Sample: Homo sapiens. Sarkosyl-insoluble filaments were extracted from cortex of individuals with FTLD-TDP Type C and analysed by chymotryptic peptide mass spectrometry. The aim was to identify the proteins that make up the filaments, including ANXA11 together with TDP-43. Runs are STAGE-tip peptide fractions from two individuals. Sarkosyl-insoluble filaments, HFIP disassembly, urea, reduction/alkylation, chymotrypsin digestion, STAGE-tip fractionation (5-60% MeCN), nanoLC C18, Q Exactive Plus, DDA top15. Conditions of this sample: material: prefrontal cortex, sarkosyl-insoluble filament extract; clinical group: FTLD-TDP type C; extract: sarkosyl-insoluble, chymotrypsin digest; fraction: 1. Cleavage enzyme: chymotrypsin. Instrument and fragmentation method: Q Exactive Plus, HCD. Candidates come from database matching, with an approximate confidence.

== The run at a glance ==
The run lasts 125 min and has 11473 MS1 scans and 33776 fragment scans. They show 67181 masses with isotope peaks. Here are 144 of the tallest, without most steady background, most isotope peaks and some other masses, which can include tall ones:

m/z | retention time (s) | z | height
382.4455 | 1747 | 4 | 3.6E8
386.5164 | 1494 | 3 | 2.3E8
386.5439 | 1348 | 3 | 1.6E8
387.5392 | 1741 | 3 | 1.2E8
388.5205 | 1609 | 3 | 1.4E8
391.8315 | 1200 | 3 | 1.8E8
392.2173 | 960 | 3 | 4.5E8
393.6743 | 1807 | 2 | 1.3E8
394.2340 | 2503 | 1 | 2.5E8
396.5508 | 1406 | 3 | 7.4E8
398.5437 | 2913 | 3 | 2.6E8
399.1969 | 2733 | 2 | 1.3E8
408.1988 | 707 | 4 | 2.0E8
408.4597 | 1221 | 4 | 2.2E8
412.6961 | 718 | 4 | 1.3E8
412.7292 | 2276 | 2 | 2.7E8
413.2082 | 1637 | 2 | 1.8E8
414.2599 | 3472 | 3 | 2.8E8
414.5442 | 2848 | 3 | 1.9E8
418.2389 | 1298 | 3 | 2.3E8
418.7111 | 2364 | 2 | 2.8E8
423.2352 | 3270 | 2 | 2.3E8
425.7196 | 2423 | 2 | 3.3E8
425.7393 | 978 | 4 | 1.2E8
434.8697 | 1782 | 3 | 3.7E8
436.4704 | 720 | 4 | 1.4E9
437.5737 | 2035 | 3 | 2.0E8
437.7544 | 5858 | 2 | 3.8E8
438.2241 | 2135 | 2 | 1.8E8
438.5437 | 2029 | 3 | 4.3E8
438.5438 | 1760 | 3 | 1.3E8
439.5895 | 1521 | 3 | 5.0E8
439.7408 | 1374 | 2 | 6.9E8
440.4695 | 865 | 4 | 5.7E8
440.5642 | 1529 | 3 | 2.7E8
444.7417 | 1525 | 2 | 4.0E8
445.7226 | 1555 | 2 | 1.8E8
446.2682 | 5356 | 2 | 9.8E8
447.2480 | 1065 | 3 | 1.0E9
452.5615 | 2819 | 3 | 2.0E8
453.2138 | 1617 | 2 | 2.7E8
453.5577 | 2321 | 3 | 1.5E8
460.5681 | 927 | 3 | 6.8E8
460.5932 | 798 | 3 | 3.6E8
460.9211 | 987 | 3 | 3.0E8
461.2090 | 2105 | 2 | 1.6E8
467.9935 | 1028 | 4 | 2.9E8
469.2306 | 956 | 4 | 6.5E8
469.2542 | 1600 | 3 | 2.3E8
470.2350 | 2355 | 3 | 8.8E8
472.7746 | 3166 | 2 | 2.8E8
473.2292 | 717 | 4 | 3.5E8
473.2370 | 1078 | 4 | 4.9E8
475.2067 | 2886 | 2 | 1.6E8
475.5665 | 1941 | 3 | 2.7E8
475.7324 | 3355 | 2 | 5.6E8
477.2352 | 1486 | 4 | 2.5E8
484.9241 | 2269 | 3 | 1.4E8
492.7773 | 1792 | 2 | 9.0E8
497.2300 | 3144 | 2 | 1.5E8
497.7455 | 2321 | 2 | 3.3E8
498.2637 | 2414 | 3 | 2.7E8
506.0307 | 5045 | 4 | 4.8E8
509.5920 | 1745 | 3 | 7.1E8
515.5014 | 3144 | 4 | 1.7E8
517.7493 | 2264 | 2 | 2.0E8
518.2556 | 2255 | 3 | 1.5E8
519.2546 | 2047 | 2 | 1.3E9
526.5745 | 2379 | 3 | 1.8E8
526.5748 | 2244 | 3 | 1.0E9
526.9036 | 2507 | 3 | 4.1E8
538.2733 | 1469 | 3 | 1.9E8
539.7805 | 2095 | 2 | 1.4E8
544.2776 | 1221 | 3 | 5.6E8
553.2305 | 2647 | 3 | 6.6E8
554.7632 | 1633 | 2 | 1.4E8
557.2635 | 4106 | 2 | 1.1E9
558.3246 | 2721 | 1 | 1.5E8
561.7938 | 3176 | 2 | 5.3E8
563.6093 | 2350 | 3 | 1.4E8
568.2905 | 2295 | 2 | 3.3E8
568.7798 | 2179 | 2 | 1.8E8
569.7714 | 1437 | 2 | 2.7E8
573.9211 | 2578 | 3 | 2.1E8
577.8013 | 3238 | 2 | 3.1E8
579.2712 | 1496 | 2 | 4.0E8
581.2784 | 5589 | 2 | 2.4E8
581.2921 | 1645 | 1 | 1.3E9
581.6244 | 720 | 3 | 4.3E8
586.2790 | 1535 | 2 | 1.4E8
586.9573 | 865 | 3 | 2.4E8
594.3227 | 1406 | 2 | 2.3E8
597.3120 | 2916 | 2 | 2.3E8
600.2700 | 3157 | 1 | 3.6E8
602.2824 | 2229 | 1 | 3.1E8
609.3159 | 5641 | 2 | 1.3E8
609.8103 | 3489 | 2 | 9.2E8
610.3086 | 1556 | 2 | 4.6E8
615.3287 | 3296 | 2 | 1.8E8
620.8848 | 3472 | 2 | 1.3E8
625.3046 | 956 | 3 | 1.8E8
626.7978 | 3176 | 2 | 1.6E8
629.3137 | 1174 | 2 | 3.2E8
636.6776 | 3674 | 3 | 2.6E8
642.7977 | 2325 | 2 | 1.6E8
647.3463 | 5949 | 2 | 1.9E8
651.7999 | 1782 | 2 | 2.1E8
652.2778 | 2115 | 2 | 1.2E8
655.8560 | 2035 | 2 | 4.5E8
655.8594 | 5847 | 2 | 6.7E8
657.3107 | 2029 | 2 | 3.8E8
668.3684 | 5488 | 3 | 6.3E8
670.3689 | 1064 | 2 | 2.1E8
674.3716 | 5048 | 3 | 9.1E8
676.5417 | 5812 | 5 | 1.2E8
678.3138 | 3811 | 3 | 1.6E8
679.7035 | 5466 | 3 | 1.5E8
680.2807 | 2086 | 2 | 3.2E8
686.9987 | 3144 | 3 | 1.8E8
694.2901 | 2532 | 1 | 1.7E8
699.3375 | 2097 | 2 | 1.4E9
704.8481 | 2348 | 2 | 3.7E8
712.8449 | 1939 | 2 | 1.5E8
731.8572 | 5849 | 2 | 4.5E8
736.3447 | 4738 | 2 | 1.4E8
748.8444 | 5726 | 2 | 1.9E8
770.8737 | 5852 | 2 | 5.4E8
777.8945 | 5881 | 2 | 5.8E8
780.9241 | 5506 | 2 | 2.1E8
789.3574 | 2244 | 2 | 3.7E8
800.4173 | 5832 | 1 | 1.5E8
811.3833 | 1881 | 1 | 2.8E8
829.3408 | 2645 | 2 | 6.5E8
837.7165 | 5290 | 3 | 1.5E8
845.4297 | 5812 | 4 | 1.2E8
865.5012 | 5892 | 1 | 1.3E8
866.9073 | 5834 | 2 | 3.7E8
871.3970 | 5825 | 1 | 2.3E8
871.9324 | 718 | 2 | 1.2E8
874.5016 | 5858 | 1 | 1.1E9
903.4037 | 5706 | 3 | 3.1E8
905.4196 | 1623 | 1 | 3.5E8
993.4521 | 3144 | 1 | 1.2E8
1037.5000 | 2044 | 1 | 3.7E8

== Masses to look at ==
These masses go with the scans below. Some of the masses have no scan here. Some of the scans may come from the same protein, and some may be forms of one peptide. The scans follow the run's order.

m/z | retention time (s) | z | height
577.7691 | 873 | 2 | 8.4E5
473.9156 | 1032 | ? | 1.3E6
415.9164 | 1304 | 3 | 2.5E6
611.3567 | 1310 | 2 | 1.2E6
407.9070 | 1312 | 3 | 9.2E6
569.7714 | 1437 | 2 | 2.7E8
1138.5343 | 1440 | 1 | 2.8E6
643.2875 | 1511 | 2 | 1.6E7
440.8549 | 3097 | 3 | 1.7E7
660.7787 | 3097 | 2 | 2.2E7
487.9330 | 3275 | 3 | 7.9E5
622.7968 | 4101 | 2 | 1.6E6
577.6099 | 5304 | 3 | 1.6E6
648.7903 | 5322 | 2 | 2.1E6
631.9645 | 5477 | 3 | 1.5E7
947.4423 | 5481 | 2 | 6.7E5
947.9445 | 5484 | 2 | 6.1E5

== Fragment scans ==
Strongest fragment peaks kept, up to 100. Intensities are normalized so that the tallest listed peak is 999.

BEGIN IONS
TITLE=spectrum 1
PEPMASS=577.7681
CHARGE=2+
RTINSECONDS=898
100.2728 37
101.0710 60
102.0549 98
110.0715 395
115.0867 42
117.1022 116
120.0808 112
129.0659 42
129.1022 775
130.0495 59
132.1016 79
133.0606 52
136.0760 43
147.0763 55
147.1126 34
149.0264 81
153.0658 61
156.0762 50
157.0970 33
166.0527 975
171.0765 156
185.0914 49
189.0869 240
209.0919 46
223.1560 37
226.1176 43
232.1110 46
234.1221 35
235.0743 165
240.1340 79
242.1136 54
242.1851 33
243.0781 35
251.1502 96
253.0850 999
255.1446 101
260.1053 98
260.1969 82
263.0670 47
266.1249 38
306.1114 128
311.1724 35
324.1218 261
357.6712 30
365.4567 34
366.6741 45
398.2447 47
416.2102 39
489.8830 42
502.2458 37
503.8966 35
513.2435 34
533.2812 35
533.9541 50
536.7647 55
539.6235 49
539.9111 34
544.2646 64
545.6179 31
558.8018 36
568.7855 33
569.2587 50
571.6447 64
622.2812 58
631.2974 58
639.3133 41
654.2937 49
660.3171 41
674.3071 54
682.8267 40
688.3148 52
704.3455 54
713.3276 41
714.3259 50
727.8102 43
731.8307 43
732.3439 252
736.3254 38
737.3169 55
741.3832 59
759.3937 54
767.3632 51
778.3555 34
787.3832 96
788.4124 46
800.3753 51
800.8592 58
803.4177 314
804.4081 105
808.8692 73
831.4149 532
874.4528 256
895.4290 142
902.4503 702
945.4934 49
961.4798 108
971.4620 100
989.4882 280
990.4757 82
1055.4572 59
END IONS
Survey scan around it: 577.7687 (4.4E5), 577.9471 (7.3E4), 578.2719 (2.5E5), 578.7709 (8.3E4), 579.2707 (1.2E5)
Putative peptide: VC[+57.0215]QRSTVASM[+15.9949]
Estimated confidence: 99%
Labelled peaks:
- immonium Q, 101.0710
- y1-CH4SO, 102.0549
- y1, 166.0527
- y2-CH4SO, 189.0869
- a2, 232.1110
- y2-H2O, 235.0743
- y2, 253.0850
- b2, 260.1053
- y3-H2O, 306.1114
- y3, 324.1218
- b6-H2O++, 357.6712
- b6++, 366.6741
- b7++, 416.2102
- b4, 544.2646
- p-NH3++, 569.2587
- b5, 631.2974
- a6, 704.3455
- b6, 732.3439
- y7, 767.3632
- a7, 803.4177
- b7, 831.4149
- a8, 874.4528
- y8, 895.4290
- b8, 902.4503
- b9-H2O, 971.4620
- b9, 989.4882
- y9, 1055.4572

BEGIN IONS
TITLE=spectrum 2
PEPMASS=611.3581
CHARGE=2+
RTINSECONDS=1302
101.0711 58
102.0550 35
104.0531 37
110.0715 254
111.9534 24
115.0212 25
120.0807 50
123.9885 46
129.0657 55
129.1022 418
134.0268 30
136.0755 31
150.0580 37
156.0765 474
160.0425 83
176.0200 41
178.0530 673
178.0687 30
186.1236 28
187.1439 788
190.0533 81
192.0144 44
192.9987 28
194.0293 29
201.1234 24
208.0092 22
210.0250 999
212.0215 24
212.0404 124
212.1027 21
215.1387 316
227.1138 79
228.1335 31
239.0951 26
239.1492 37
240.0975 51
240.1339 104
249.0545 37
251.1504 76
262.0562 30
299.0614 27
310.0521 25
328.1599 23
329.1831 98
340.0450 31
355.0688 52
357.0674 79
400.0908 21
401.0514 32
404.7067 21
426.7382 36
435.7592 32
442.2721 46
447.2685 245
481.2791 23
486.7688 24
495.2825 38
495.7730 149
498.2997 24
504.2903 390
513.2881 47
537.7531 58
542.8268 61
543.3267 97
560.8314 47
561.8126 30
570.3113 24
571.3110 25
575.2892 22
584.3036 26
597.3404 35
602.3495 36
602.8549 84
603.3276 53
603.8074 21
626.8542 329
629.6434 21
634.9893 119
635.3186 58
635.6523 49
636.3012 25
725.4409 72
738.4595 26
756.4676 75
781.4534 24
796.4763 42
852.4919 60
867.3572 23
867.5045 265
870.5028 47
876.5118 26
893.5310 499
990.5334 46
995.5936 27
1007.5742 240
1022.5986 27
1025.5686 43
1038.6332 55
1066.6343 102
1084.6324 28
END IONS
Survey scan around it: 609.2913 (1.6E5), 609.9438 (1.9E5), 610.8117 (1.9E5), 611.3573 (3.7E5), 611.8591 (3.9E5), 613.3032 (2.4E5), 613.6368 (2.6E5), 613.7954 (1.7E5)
Putative peptide: TINPAKRITAH
Estimated confidence: 99%
Labelled peaks:
- immonium H, 110.0715
- y1, 156.0765
- a2, 187.1439
- NP internal, 212.1027
- b2, 215.1387
- y2, 227.1138
- IN internal, 228.1335
- y3, 328.1599
- b3, 329.1831
- y8++, 447.2685
- y9-H2O++, 495.2825
- y9-NH3++, 495.7730
- b9++, 498.2997
- y9++, 504.2903
- y10++, 560.8314
- y5, 597.3404
- p-H2O++, 602.3495
- y6, 725.4409
- y7, 796.4763
- y8-NH3, 876.5118
- y8, 893.5310
- b9, 995.5936
- y9, 1007.5742
- a10, 1038.6332
- b10, 1066.6343

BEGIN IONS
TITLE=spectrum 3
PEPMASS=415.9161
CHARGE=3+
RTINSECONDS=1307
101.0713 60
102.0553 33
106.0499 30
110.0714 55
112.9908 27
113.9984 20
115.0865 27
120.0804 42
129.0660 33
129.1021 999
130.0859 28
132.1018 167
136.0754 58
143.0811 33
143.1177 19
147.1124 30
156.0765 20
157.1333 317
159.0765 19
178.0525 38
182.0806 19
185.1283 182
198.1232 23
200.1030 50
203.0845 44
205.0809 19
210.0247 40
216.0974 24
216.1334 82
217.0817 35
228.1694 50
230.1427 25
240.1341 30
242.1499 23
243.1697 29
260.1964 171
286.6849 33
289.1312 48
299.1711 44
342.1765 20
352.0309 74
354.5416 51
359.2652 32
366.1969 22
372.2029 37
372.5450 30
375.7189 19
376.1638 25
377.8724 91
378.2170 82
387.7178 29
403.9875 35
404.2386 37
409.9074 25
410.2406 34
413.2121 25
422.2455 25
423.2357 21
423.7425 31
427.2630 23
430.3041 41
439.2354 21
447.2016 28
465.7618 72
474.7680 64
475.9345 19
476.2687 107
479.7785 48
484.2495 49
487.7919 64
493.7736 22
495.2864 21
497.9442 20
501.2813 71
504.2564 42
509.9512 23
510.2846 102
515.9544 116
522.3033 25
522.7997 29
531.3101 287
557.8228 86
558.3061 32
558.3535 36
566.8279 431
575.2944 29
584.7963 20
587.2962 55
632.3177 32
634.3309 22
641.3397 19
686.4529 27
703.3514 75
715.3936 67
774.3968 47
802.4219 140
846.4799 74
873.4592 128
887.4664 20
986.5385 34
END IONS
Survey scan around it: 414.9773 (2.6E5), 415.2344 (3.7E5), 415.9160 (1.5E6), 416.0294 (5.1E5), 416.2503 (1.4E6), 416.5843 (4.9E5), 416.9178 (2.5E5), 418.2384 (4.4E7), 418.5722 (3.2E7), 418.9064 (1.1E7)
Putative peptide: LASKC[+57.0215]KGAAVKL
Estimated confidence: 99%
Labelled peaks:
- y1, 132.1018
- a2, 157.1333
- b2, 185.1283
- GAA internal, 200.1030
- AAV internal, 242.1499
- y2-NH3, 243.1697
- y2, 260.1964
- GAAV internal, 299.1711
- y10+++, 354.5416
- y3, 359.2652
- SKC[+57.0215] internal, 376.1638
- p-H2O+++, 409.9074
- p-NH3+++, 410.2406
- y8++, 423.7425
- y4, 430.3041
- ASKC[+57.0215] internal, 447.2016
- y9++, 487.7919
- b10++, 493.7736
- SKC[+57.0215]K internal, 504.2564
- y10-H2O++, 522.3033
- y10-NH3++, 522.7997
- y10++, 531.3101
- b11++, 557.8228
- y11-NH3++, 558.3061
- y6, 558.3535
- y11++, 566.8279
- y7, 686.4529
- y8, 846.4799
- b9, 887.4664
- b10, 986.5385

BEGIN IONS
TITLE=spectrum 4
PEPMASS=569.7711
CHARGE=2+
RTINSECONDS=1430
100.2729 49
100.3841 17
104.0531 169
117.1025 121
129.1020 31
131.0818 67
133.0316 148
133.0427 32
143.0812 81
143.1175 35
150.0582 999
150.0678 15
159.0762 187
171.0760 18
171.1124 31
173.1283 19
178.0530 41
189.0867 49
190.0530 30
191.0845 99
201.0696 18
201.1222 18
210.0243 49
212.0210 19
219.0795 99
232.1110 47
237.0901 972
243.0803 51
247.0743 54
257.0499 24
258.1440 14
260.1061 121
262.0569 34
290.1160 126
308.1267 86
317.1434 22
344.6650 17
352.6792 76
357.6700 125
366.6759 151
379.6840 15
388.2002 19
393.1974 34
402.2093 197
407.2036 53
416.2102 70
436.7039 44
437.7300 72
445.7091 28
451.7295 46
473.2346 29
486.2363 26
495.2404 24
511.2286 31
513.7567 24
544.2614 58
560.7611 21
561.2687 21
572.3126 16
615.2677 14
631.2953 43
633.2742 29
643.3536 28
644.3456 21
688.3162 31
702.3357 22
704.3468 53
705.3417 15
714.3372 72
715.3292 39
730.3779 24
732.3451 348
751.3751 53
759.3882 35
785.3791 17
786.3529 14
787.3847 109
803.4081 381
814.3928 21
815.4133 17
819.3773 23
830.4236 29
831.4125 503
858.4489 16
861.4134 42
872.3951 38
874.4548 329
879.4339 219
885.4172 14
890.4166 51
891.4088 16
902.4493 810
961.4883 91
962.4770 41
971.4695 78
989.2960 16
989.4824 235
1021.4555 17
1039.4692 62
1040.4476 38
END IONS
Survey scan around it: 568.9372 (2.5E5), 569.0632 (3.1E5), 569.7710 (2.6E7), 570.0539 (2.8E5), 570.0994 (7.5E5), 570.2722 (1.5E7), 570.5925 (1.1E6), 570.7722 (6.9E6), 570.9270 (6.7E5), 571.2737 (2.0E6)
Compared with scan 1, this peptide measures about 15.99 Da lighter. Shared peaks include scan 1's b4, b5, b6, b6++, b7, b7++, b8 and b9. Shifted by that mass: that scan's y1 to 150.0582, y2 to 237.0901, y3 to 308.1267, y7 to 751.3751, y8 to 879.4339.
Putative peptide: VC[+57.0215]QRSTVASM
Estimated confidence: 99%
Labelled peaks:
- immonium M, 104.0531
- AS-CO internal, 131.0818
- immonium C(cam), 133.0427
- VA-CO internal, 143.1175
- y1, 150.0582
- AS internal, 159.0762
- ST-H2O internal, 171.0760
- VA internal, 171.1124
- TV-CO internal, 173.1283
- ST internal, 189.0867
- TV internal, 201.1222
- y2-H2O, 219.0795
- a2, 232.1110
- y2, 237.0901
- VAS internal, 258.1440
- b2, 260.1061
- y3-H2O, 290.1160
- y3, 308.1267
- b6-H2O++, 357.6700
- b6++, 366.6759
- b7++, 416.2102
- b8++, 451.7295
- b9-H2O++, 486.2363
- b9++, 495.2404
- y9-H2O++, 511.2286
- b4, 544.2614
- p-H2O++, 560.7611
- b5, 631.2953
- a6, 704.3468
- b6-H2O, 714.3372
- b6, 732.3451
- y7, 751.3751
- b7-NH3, 814.3928
- b7, 831.4125
- a8, 874.4548
- y8, 879.4339
- b8-NH3, 885.4172
- b8, 902.4493
- a9, 961.4883
- b9-H2O, 971.4695
- b9, 989.4824
- y9-H2O, 1021.4555
- y9, 1039.4692

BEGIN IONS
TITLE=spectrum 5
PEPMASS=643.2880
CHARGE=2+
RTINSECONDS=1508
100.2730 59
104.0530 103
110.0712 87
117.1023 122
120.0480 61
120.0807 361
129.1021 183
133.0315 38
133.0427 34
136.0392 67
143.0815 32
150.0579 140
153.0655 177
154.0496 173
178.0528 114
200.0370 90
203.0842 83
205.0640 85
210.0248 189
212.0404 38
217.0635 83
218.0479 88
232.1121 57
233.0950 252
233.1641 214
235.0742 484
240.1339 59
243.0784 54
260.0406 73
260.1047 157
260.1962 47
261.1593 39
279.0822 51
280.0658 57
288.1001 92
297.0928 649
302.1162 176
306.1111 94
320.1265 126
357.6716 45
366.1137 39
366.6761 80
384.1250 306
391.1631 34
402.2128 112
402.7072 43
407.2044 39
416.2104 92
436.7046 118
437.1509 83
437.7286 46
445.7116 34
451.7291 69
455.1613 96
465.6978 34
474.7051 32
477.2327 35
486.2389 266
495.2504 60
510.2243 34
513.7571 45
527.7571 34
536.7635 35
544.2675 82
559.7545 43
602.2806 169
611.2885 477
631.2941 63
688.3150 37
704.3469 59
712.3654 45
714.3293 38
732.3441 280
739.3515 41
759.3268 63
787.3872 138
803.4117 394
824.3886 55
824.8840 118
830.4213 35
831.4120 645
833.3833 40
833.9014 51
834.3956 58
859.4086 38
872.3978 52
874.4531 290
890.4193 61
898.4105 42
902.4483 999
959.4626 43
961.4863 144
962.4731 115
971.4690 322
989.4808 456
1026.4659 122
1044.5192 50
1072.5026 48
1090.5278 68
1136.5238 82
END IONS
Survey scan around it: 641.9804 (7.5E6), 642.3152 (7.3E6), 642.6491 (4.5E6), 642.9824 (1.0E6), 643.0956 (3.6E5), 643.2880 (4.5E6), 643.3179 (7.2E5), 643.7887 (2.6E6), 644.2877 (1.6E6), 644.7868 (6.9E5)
Relative to scan 1, this peptide measures about 131.04 Da heavier. Recurring here: scan 1's b4, b5, b6, b6++, b7, b7++, b8 and b9. Moved by the same mass: that scan's y1 to 297.0928 (y2 here), y2 to 384.1250 (y3 here), y3 to 455.1613 (y4 here), y7 to 898.4105 (y8 here), y8 to 1026.4659 (y9 here).
Putative peptide: VC[+57.0215]QRSTVASM[+15.9949]M
Estimated confidence: 99%
Labelled peaks:
- immonium M, 104.0530
- immonium C(cam), 133.0427
- y1, 150.0579
- SM[+15.9949]-H2O internal, 217.0635
- a2, 232.1121
- y2-CH4SO, 233.0950
- SM[+15.9949] internal, 235.0742
- b2, 260.1047
- y2-H2O, 279.0822
- ASM[+15.9949]-H2O internal, 288.1001
- y2, 297.0928
- ASM[+15.9949] internal, 306.1111
- y3-CH4SO, 320.1265
- b6-H2O++, 357.6716
- y3-H2O, 366.1137
- b6++, 366.6761
- y3, 384.1250
- y4-CH4SO, 391.1631
- b7-H2O++, 407.2044
- b7++, 416.2104
- y4-H2O, 437.1509
- b8++, 451.7291
- y4, 455.1613
- b9-H2O++, 486.2389
- b4, 544.2675
- b10-H2O++, 559.7545
- p-CH4SO++, 611.2885
- b5, 631.2941
- a6, 704.3469
- b6-H2O, 714.3293
- b6, 732.3441
- a7, 803.4117
- b7, 831.4120
- a8, 874.4531
- y8, 898.4105
- b8, 902.4483
- a9, 961.4863
- y9-CH4SO, 962.4731
- b9-H2O, 971.4690
- b9, 989.4808
- y9, 1026.4659
- b10, 1136.5238

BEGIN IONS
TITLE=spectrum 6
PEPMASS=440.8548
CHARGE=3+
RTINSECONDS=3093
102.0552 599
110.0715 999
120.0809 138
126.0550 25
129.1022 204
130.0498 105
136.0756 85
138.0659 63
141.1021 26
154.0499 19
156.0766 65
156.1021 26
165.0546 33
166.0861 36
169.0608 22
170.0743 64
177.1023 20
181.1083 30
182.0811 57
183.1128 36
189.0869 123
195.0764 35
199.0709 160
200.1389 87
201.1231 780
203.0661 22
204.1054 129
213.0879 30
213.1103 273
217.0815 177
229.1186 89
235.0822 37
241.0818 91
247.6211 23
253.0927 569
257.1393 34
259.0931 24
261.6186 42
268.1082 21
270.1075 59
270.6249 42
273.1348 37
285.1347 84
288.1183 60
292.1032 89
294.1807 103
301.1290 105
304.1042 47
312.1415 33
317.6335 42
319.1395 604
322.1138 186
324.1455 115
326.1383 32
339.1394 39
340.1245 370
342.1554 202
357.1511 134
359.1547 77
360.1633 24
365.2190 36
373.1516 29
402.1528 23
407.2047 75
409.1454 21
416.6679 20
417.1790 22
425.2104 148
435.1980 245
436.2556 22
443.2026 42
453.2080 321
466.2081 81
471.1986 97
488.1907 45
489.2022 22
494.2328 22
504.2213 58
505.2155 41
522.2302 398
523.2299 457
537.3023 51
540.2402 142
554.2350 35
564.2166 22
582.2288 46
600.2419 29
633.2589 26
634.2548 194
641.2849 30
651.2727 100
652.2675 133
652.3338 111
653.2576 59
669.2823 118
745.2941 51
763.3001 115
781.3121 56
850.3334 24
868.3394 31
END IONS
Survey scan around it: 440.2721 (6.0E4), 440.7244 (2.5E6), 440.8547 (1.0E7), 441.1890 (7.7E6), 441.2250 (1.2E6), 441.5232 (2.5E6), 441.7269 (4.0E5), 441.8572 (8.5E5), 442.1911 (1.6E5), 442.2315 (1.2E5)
Putative peptide: HDSISEEGFHY
Estimated confidence: 99%
Labelled peaks:
- immonium E, 102.0552
- immonium H, 110.0715
- immonium F, 120.0809
- immonium Y, 136.0756
- y1, 182.0811
- SI-H2O internal, 183.1128
- SE-CO internal, 189.0869
- SE-H2O internal, 199.0709
- SI internal, 201.1231
- DS internal, 203.0661
- SE internal, 217.0815
- b2-H2O, 235.0822
- EE-H2O internal, 241.0818
- b2, 253.0927
- FH-CO internal, 257.1393
- EE internal, 259.0931
- b5-H2O++, 261.6186
- b5++, 270.6249
- FH internal, 285.1347
- y2-H2O, 301.1290
- y5-H2O++, 317.6335
- y2, 319.1395
- b3-H2O, 322.1138
- b6-H2O++, 326.1383
- b3, 340.1245
- GFH internal, 342.1554
- a4, 425.2104
- b4-H2O, 435.1980
- b4, 453.2080
- y3, 466.2081
- EGFH internal, 471.1986
- y4-H2O, 505.2155
- b5-H2O, 522.2302
- y4, 523.2299
- b5, 540.2402
- y5-H2O, 634.2548
- a6, 641.2849
- b6-H2O, 651.2727
- y5, 652.2675
- b6, 669.2823
- y6-H2O, 763.3001
- y6, 781.3121
- y7-H2O, 850.3334
- y7, 868.3394

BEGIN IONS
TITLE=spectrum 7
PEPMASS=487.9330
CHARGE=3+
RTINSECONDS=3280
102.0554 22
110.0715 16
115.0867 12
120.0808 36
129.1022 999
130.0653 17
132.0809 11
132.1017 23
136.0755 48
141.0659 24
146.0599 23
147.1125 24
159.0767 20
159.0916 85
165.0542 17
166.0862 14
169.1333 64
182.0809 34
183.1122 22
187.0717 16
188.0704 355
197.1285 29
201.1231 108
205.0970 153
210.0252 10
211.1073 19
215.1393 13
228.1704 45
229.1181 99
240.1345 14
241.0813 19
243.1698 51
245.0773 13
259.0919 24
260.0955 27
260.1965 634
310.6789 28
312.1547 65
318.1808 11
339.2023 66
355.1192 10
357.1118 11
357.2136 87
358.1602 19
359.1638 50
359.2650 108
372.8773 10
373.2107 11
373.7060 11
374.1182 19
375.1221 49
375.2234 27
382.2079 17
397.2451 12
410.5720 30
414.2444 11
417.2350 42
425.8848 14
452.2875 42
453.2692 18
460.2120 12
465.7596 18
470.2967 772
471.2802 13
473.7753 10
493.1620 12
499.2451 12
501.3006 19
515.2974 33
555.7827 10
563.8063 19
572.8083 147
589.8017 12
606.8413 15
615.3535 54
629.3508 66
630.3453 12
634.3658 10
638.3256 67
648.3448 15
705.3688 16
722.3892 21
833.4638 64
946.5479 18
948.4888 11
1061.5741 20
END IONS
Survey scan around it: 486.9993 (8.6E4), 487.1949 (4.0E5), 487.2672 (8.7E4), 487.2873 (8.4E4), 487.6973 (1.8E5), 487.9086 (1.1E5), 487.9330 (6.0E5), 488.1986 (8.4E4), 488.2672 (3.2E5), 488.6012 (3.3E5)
Putative peptide: RKEAYGKPVDIW
Estimated confidence: 90%
Labelled peaks:
- immonium E, 102.0554
- immonium Y, 136.0755
- immonium W, 159.0916
- y1, 205.0970
- y2, 318.1808
- b3, 414.2444
- b7++, 417.2350
- b8++, 465.7596
- b9++, 515.2974
- b10-H2O++, 563.8063
- b10++, 572.8083
- b11++, 629.3508
- b5, 648.3448
- b6, 705.3688
- b7, 833.4638

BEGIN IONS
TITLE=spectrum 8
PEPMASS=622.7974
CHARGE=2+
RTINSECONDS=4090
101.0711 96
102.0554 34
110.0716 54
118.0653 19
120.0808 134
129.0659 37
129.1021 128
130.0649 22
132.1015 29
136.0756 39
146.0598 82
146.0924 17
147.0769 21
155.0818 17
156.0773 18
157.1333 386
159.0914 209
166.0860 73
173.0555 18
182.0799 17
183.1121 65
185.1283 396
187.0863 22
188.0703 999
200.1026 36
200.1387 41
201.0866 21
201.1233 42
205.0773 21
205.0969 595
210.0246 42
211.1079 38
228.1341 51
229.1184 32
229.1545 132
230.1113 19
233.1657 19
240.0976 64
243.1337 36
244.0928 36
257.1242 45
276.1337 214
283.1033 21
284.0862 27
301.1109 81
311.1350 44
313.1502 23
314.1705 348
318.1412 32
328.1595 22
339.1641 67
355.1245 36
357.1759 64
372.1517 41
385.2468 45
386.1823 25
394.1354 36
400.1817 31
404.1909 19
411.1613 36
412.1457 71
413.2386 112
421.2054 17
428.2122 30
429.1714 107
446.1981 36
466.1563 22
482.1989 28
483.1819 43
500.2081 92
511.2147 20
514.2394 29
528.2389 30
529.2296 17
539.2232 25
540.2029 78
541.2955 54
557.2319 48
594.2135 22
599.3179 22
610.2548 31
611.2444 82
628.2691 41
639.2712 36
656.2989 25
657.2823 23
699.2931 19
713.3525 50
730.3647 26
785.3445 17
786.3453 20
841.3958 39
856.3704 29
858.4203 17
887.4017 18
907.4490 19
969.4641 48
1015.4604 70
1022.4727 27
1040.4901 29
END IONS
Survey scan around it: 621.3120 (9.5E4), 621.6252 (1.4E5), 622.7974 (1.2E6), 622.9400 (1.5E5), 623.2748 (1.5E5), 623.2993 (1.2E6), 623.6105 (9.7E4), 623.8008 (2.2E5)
Putative peptide: AIEVQGDQQAW
Estimated confidence: 99%
Labelled peaks:
- immonium Q, 101.0711
- immonium E, 102.0554
- a2, 157.1333
- immonium W, 159.0914
- b2, 185.1283
- y1-H2O, 187.0863
- y1, 205.0969
- y2, 276.1337
- QGD internal, 301.1109
- b3, 314.1705
- QQA internal, 328.1595
- EVQ-H2O internal, 339.1641
- EVQ internal, 357.1759
- DQQ internal, 372.1517
- a4, 385.2468
- y3-H2O, 386.1823
- VQGD internal, 400.1817
- y3, 404.1909
- b4, 413.2386
- QGDQ internal, 429.1714
- y4-H2O, 514.2394
- b5, 541.2955
- b7, 713.3525
- b8, 841.3958
- b9, 969.4641
- b10-H2O, 1022.4727
- b10, 1040.4901

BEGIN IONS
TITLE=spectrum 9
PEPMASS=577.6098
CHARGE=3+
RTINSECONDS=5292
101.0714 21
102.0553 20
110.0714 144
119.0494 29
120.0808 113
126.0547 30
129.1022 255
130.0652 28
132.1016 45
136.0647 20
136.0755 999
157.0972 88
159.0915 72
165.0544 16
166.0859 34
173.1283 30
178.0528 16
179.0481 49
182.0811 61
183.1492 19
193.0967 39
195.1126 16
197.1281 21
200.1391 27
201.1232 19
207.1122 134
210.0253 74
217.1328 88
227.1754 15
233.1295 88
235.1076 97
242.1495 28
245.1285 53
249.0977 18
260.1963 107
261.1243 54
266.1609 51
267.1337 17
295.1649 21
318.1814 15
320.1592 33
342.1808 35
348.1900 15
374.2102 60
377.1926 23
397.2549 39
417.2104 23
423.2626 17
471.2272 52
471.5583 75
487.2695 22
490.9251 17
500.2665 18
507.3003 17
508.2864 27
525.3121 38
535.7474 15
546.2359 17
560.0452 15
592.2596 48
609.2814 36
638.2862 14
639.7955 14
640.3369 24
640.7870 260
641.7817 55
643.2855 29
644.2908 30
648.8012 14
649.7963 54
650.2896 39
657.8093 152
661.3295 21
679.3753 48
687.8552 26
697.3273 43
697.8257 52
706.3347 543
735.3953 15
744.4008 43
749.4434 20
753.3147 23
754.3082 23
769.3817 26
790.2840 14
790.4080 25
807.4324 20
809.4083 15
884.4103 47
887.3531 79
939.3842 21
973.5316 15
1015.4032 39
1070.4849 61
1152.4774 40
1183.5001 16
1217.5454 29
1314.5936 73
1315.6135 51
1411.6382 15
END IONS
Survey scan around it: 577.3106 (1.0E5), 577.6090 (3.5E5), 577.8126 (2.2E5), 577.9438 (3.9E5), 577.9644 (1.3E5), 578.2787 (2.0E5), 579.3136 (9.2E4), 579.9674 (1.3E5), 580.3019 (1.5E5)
Putative peptide: VGYPPFWDEDQHKL
Estimated confidence: 99%
Labelled peaks:
- immonium Q, 101.0714
- immonium E, 102.0553
- immonium H, 110.0714
- immonium F, 120.0808
- a2, 129.1022
- y1, 132.1016
- immonium Y, 136.0755
- b2, 157.0972
- immonium W, 159.0915
- PP internal, 195.1126
- PF-CO internal, 217.1328
- YP-CO internal, 233.1295
- PF internal, 245.1285
- y2, 260.1963
- YP internal, 261.1243
- HK internal, 266.1609
- b3, 320.1592
- PPF internal, 342.1808
- y3, 397.2549
- b4, 417.2104
- y11+++, 471.2272
- y11+++ iso1, 471.5583
- y4-H2O, 507.3003
- y4-NH3, 508.2864
- y4, 525.3121
- y8++, 535.7474
- PFWD internal, 546.2359
- y9++, 609.2814
- y5, 640.3369
- PPFWD internal, 643.2855
- y10-H2O++, 648.8012
- y10++, 657.8093
- b6, 661.3295
- y11-H2O++, 697.3273
- y11-NH3++, 697.8257
- y11++, 706.3347
- y6, 769.3817
- y7, 884.4103
- y8, 1070.4849
- y9, 1217.5454
- y10, 1314.5936

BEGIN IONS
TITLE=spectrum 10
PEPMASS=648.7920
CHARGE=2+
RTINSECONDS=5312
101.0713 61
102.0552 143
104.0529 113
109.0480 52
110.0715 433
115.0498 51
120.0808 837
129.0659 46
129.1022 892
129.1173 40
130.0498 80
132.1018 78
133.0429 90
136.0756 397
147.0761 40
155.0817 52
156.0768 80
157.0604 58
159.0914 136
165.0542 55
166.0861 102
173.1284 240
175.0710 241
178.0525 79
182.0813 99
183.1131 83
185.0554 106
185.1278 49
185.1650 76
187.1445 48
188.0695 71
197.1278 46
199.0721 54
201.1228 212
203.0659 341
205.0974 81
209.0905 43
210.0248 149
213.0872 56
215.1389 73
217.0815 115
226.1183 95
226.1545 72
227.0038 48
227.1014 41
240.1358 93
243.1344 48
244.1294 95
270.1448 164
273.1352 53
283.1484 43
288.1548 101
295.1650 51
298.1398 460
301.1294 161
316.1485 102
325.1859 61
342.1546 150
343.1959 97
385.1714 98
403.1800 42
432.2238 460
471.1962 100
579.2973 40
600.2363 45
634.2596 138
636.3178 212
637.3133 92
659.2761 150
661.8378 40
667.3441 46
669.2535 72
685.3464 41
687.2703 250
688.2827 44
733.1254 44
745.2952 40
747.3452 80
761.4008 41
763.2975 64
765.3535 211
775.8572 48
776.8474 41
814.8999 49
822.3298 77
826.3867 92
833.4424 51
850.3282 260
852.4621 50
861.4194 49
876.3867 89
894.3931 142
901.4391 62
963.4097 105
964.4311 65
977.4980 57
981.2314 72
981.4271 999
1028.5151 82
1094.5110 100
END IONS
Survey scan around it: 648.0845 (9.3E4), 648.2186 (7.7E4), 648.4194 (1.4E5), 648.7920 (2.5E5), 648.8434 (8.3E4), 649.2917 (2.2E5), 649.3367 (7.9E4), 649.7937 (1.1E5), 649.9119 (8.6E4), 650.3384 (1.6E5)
Putative peptide: DSISEEGFHYL
Estimated confidence: 99%
Labelled peaks:
- immonium E, 102.0552
- immonium H, 110.0715
- immonium F, 120.0808
- y1, 132.1018
- immonium Y, 136.0756
- SI-CO internal, 173.1284
- a2, 175.0710
- SI-H2O internal, 183.1131
- b2-H2O, 185.0554
- SE-H2O internal, 199.0721
- SI internal, 201.1228
- b2, 203.0659
- GF internal, 205.0974
- SE internal, 217.0815
- HY-CO internal, 273.1352
- a3, 288.1548
- y2, 295.1650
- b3-H2O, 298.1398
- HY internal, 301.1294
- b3, 316.1485
- GFH internal, 342.1546
- b4-H2O, 385.1714
- b4, 403.1800
- y3, 432.2238
- EGFH internal, 471.1962
- y4, 579.2973
- y5, 636.3178
- y6-H2O, 747.3452
- y6, 765.3535
- y7-H2O, 876.3867
- y7, 894.3931
- y8-H2O, 963.4097
- y8, 981.4271
- y9, 1094.5110

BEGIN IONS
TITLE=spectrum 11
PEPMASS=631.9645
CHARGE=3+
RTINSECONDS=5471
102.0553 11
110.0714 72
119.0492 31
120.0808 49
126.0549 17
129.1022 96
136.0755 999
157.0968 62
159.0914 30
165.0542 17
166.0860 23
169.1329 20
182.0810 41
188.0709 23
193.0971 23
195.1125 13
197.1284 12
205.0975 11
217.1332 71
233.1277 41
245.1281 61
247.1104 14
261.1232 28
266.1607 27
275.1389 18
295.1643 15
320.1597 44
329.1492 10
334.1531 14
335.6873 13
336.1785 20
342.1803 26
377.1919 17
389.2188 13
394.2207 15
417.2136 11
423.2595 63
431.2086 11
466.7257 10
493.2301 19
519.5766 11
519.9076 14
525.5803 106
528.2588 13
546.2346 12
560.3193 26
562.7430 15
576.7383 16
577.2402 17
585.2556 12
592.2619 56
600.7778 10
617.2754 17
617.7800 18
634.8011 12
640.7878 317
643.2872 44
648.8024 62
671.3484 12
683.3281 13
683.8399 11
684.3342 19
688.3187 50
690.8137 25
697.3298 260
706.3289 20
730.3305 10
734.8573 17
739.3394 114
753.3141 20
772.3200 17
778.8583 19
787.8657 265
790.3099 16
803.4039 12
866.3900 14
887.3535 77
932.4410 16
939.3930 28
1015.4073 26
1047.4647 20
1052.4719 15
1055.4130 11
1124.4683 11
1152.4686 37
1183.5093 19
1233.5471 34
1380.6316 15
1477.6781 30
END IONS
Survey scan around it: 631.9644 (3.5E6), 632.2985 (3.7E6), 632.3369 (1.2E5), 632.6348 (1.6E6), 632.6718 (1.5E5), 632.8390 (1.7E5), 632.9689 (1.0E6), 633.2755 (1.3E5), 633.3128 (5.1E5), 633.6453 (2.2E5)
Compared with scan 9, the neutral mass is about 163.06 Da heavier. The peaks in common include that scan's b2, b3 and b4. Shifted by that mass: scan 9's y1 to 295.1643 (y2 here), y2 to 423.2595 (y3 here), y3 to 560.3193 (y4 here), y5 to 803.4039 (y6 here), y6 to 932.4410 (y7 here).
Putative peptide: VGYPPFWDEDQHKLY
Estimated confidence: 99%
Labelled peaks:
- immonium E, 102.0553
- immonium H, 110.0714
- immonium F, 120.0808
- a2, 129.1022
- immonium Y, 136.0755
- b2, 157.0968
- immonium W, 159.0914
- y1, 182.0810
- PP internal, 195.1125
- PF-CO internal, 217.1332
- YP-CO internal, 233.1277
- PF internal, 245.1281
- YP internal, 261.1232
- HK internal, 266.1607
- y2, 295.1643
- b3, 320.1597
- FW internal, 334.1531
- y5-NH3++, 336.1785
- PPF internal, 342.1803
- a4, 389.2188
- QHK internal, 394.2207
- b4, 417.2136
- y3, 423.2595
- PFW internal, 431.2086
- y7++, 466.7257
- y12+++, 525.5803
- PPFW internal, 528.2588
- PFWD internal, 546.2346
- y4, 560.3193
- y9++, 617.2754
- y9++ iso1, 617.7800
- PPFWD internal, 643.2872
- y5-NH3, 671.3484
- y10++, 690.8137
- y11-H2O++, 730.3305
- y11++, 739.3394
- y12-H2O++, 778.8583
- y12++, 787.8657
- y6, 803.4039
- y7, 932.4410
- y8, 1047.4647
- y9, 1233.5471
- y11, 1477.6781

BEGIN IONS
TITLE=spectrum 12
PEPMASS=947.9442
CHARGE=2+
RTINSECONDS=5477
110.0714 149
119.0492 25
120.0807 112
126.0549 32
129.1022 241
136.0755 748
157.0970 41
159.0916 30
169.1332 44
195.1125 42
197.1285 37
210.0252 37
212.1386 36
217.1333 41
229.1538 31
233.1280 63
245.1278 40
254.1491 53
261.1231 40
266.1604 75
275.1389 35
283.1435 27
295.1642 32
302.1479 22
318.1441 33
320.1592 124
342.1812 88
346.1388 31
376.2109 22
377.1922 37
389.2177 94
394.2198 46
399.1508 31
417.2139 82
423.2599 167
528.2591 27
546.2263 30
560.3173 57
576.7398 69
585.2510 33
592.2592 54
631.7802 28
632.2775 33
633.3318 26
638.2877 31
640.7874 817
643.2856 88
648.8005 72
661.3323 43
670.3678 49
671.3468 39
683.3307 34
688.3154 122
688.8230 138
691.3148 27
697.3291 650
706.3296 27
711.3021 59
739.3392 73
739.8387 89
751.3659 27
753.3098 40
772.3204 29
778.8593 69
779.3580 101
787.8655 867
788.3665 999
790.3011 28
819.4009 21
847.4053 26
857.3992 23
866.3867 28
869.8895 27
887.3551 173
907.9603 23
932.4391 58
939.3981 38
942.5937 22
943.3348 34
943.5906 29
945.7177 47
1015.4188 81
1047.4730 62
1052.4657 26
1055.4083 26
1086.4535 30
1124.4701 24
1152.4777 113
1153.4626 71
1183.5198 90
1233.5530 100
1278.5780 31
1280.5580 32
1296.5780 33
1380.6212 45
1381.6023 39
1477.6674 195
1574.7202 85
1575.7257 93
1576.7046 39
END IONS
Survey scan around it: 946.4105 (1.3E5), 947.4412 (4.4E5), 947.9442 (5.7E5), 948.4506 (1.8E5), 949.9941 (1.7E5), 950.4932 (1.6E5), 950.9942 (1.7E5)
Putative peptide: VGYPPFWDEDQHKLY selected as M+1
Estimated confidence: 99%
Labelled peaks:
- immonium H, 110.0714
- immonium F, 120.0807
- a2, 129.1022
- immonium Y, 136.0755
- b2, 157.0970
- immonium W, 159.0916
- y2, 295.1642
- b3-H2O, 302.1479
- GYP internal, 318.1441
- b3, 320.1592
- PPF internal, 342.1812
- a4, 389.2177
- QHK internal, 394.2198
- b4, 417.2139
- y3, 423.2599
- PPFW internal, 528.2591
- y4, 560.3173
- PPFWD internal, 643.2856
- b6, 661.3323
- y5-NH3, 671.3468
- y11++, 739.3392
- y11++ iso1, 739.8387
- y12-H2O++, 778.8593
- y12-NH3++, 779.3580
- y12++, 787.8655
- y12++ iso1, 788.3665
- PFWDED internal, 790.3011
- b7, 847.4053
- y7, 932.4391
- y8, 1047.4730
- y9, 1233.5530
- y10, 1380.6212
- y11, 1477.6674
- y12, 1574.7202
- y12 iso1, 1575.7257

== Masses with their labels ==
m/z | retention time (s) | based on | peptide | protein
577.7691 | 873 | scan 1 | VC[+57.0215]QRSTVASM[+15.9949] | CAMK2B (or a close relative)
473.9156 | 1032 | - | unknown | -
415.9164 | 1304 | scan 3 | LASKC[+57.0215]KGAAVKL | CAMK2B (or a close relative)
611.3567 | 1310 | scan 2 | TINPAKRITAH | CAMK2B
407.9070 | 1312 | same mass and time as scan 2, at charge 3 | TINPAKRITAH | CAMK2B
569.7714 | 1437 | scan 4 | VC[+57.0215]QRSTVASM | CAMK2B (or a close relative)
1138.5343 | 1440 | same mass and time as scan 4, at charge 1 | VC[+57.0215]QRSTVASM | CAMK2B (or a close relative)
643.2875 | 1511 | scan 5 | VC[+57.0215]QRSTVASM[+15.9949]M | CAMK2B (or a close relative)
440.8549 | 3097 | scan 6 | HDSISEEGFHY | CAMK2B (or a close relative)
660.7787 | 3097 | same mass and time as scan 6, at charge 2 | HDSISEEGFHY | CAMK2B (or a close relative)
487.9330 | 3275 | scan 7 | RKEAYGKPVDIW | CAMK2B
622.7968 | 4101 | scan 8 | AIEVQGDQQAW | CAMK2B (or a close relative)
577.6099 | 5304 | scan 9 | VGYPPFWDEDQHKL | CAMK2B (or a close relative)
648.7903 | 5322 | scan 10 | DSISEEGFHYL | CAMK2B (or a close relative)
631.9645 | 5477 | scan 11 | VGYPPFWDEDQHKLY | CAMK2B (or a close relative)
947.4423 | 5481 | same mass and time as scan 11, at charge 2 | VGYPPFWDEDQHKLY | CAMK2B (or a close relative)
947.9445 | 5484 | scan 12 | VGYPPFWDEDQHKLY selected as M+1 | CAMK2B (or a close relative)

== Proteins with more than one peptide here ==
- Scans 1, 2, 3, 4, 5, 6, 7, 8, 9, 10, 11 and 12: 10 peptides of Calcium/calmodulin-dependent protein kinase type II subunit beta (CAMK2B, Q13554). These scans cover residues 77-88, 144-155, 161-171, 187-198, 209-223, 254-264 and 272-282 of its 666 residues. 8 of the peptides could also come from a close relative.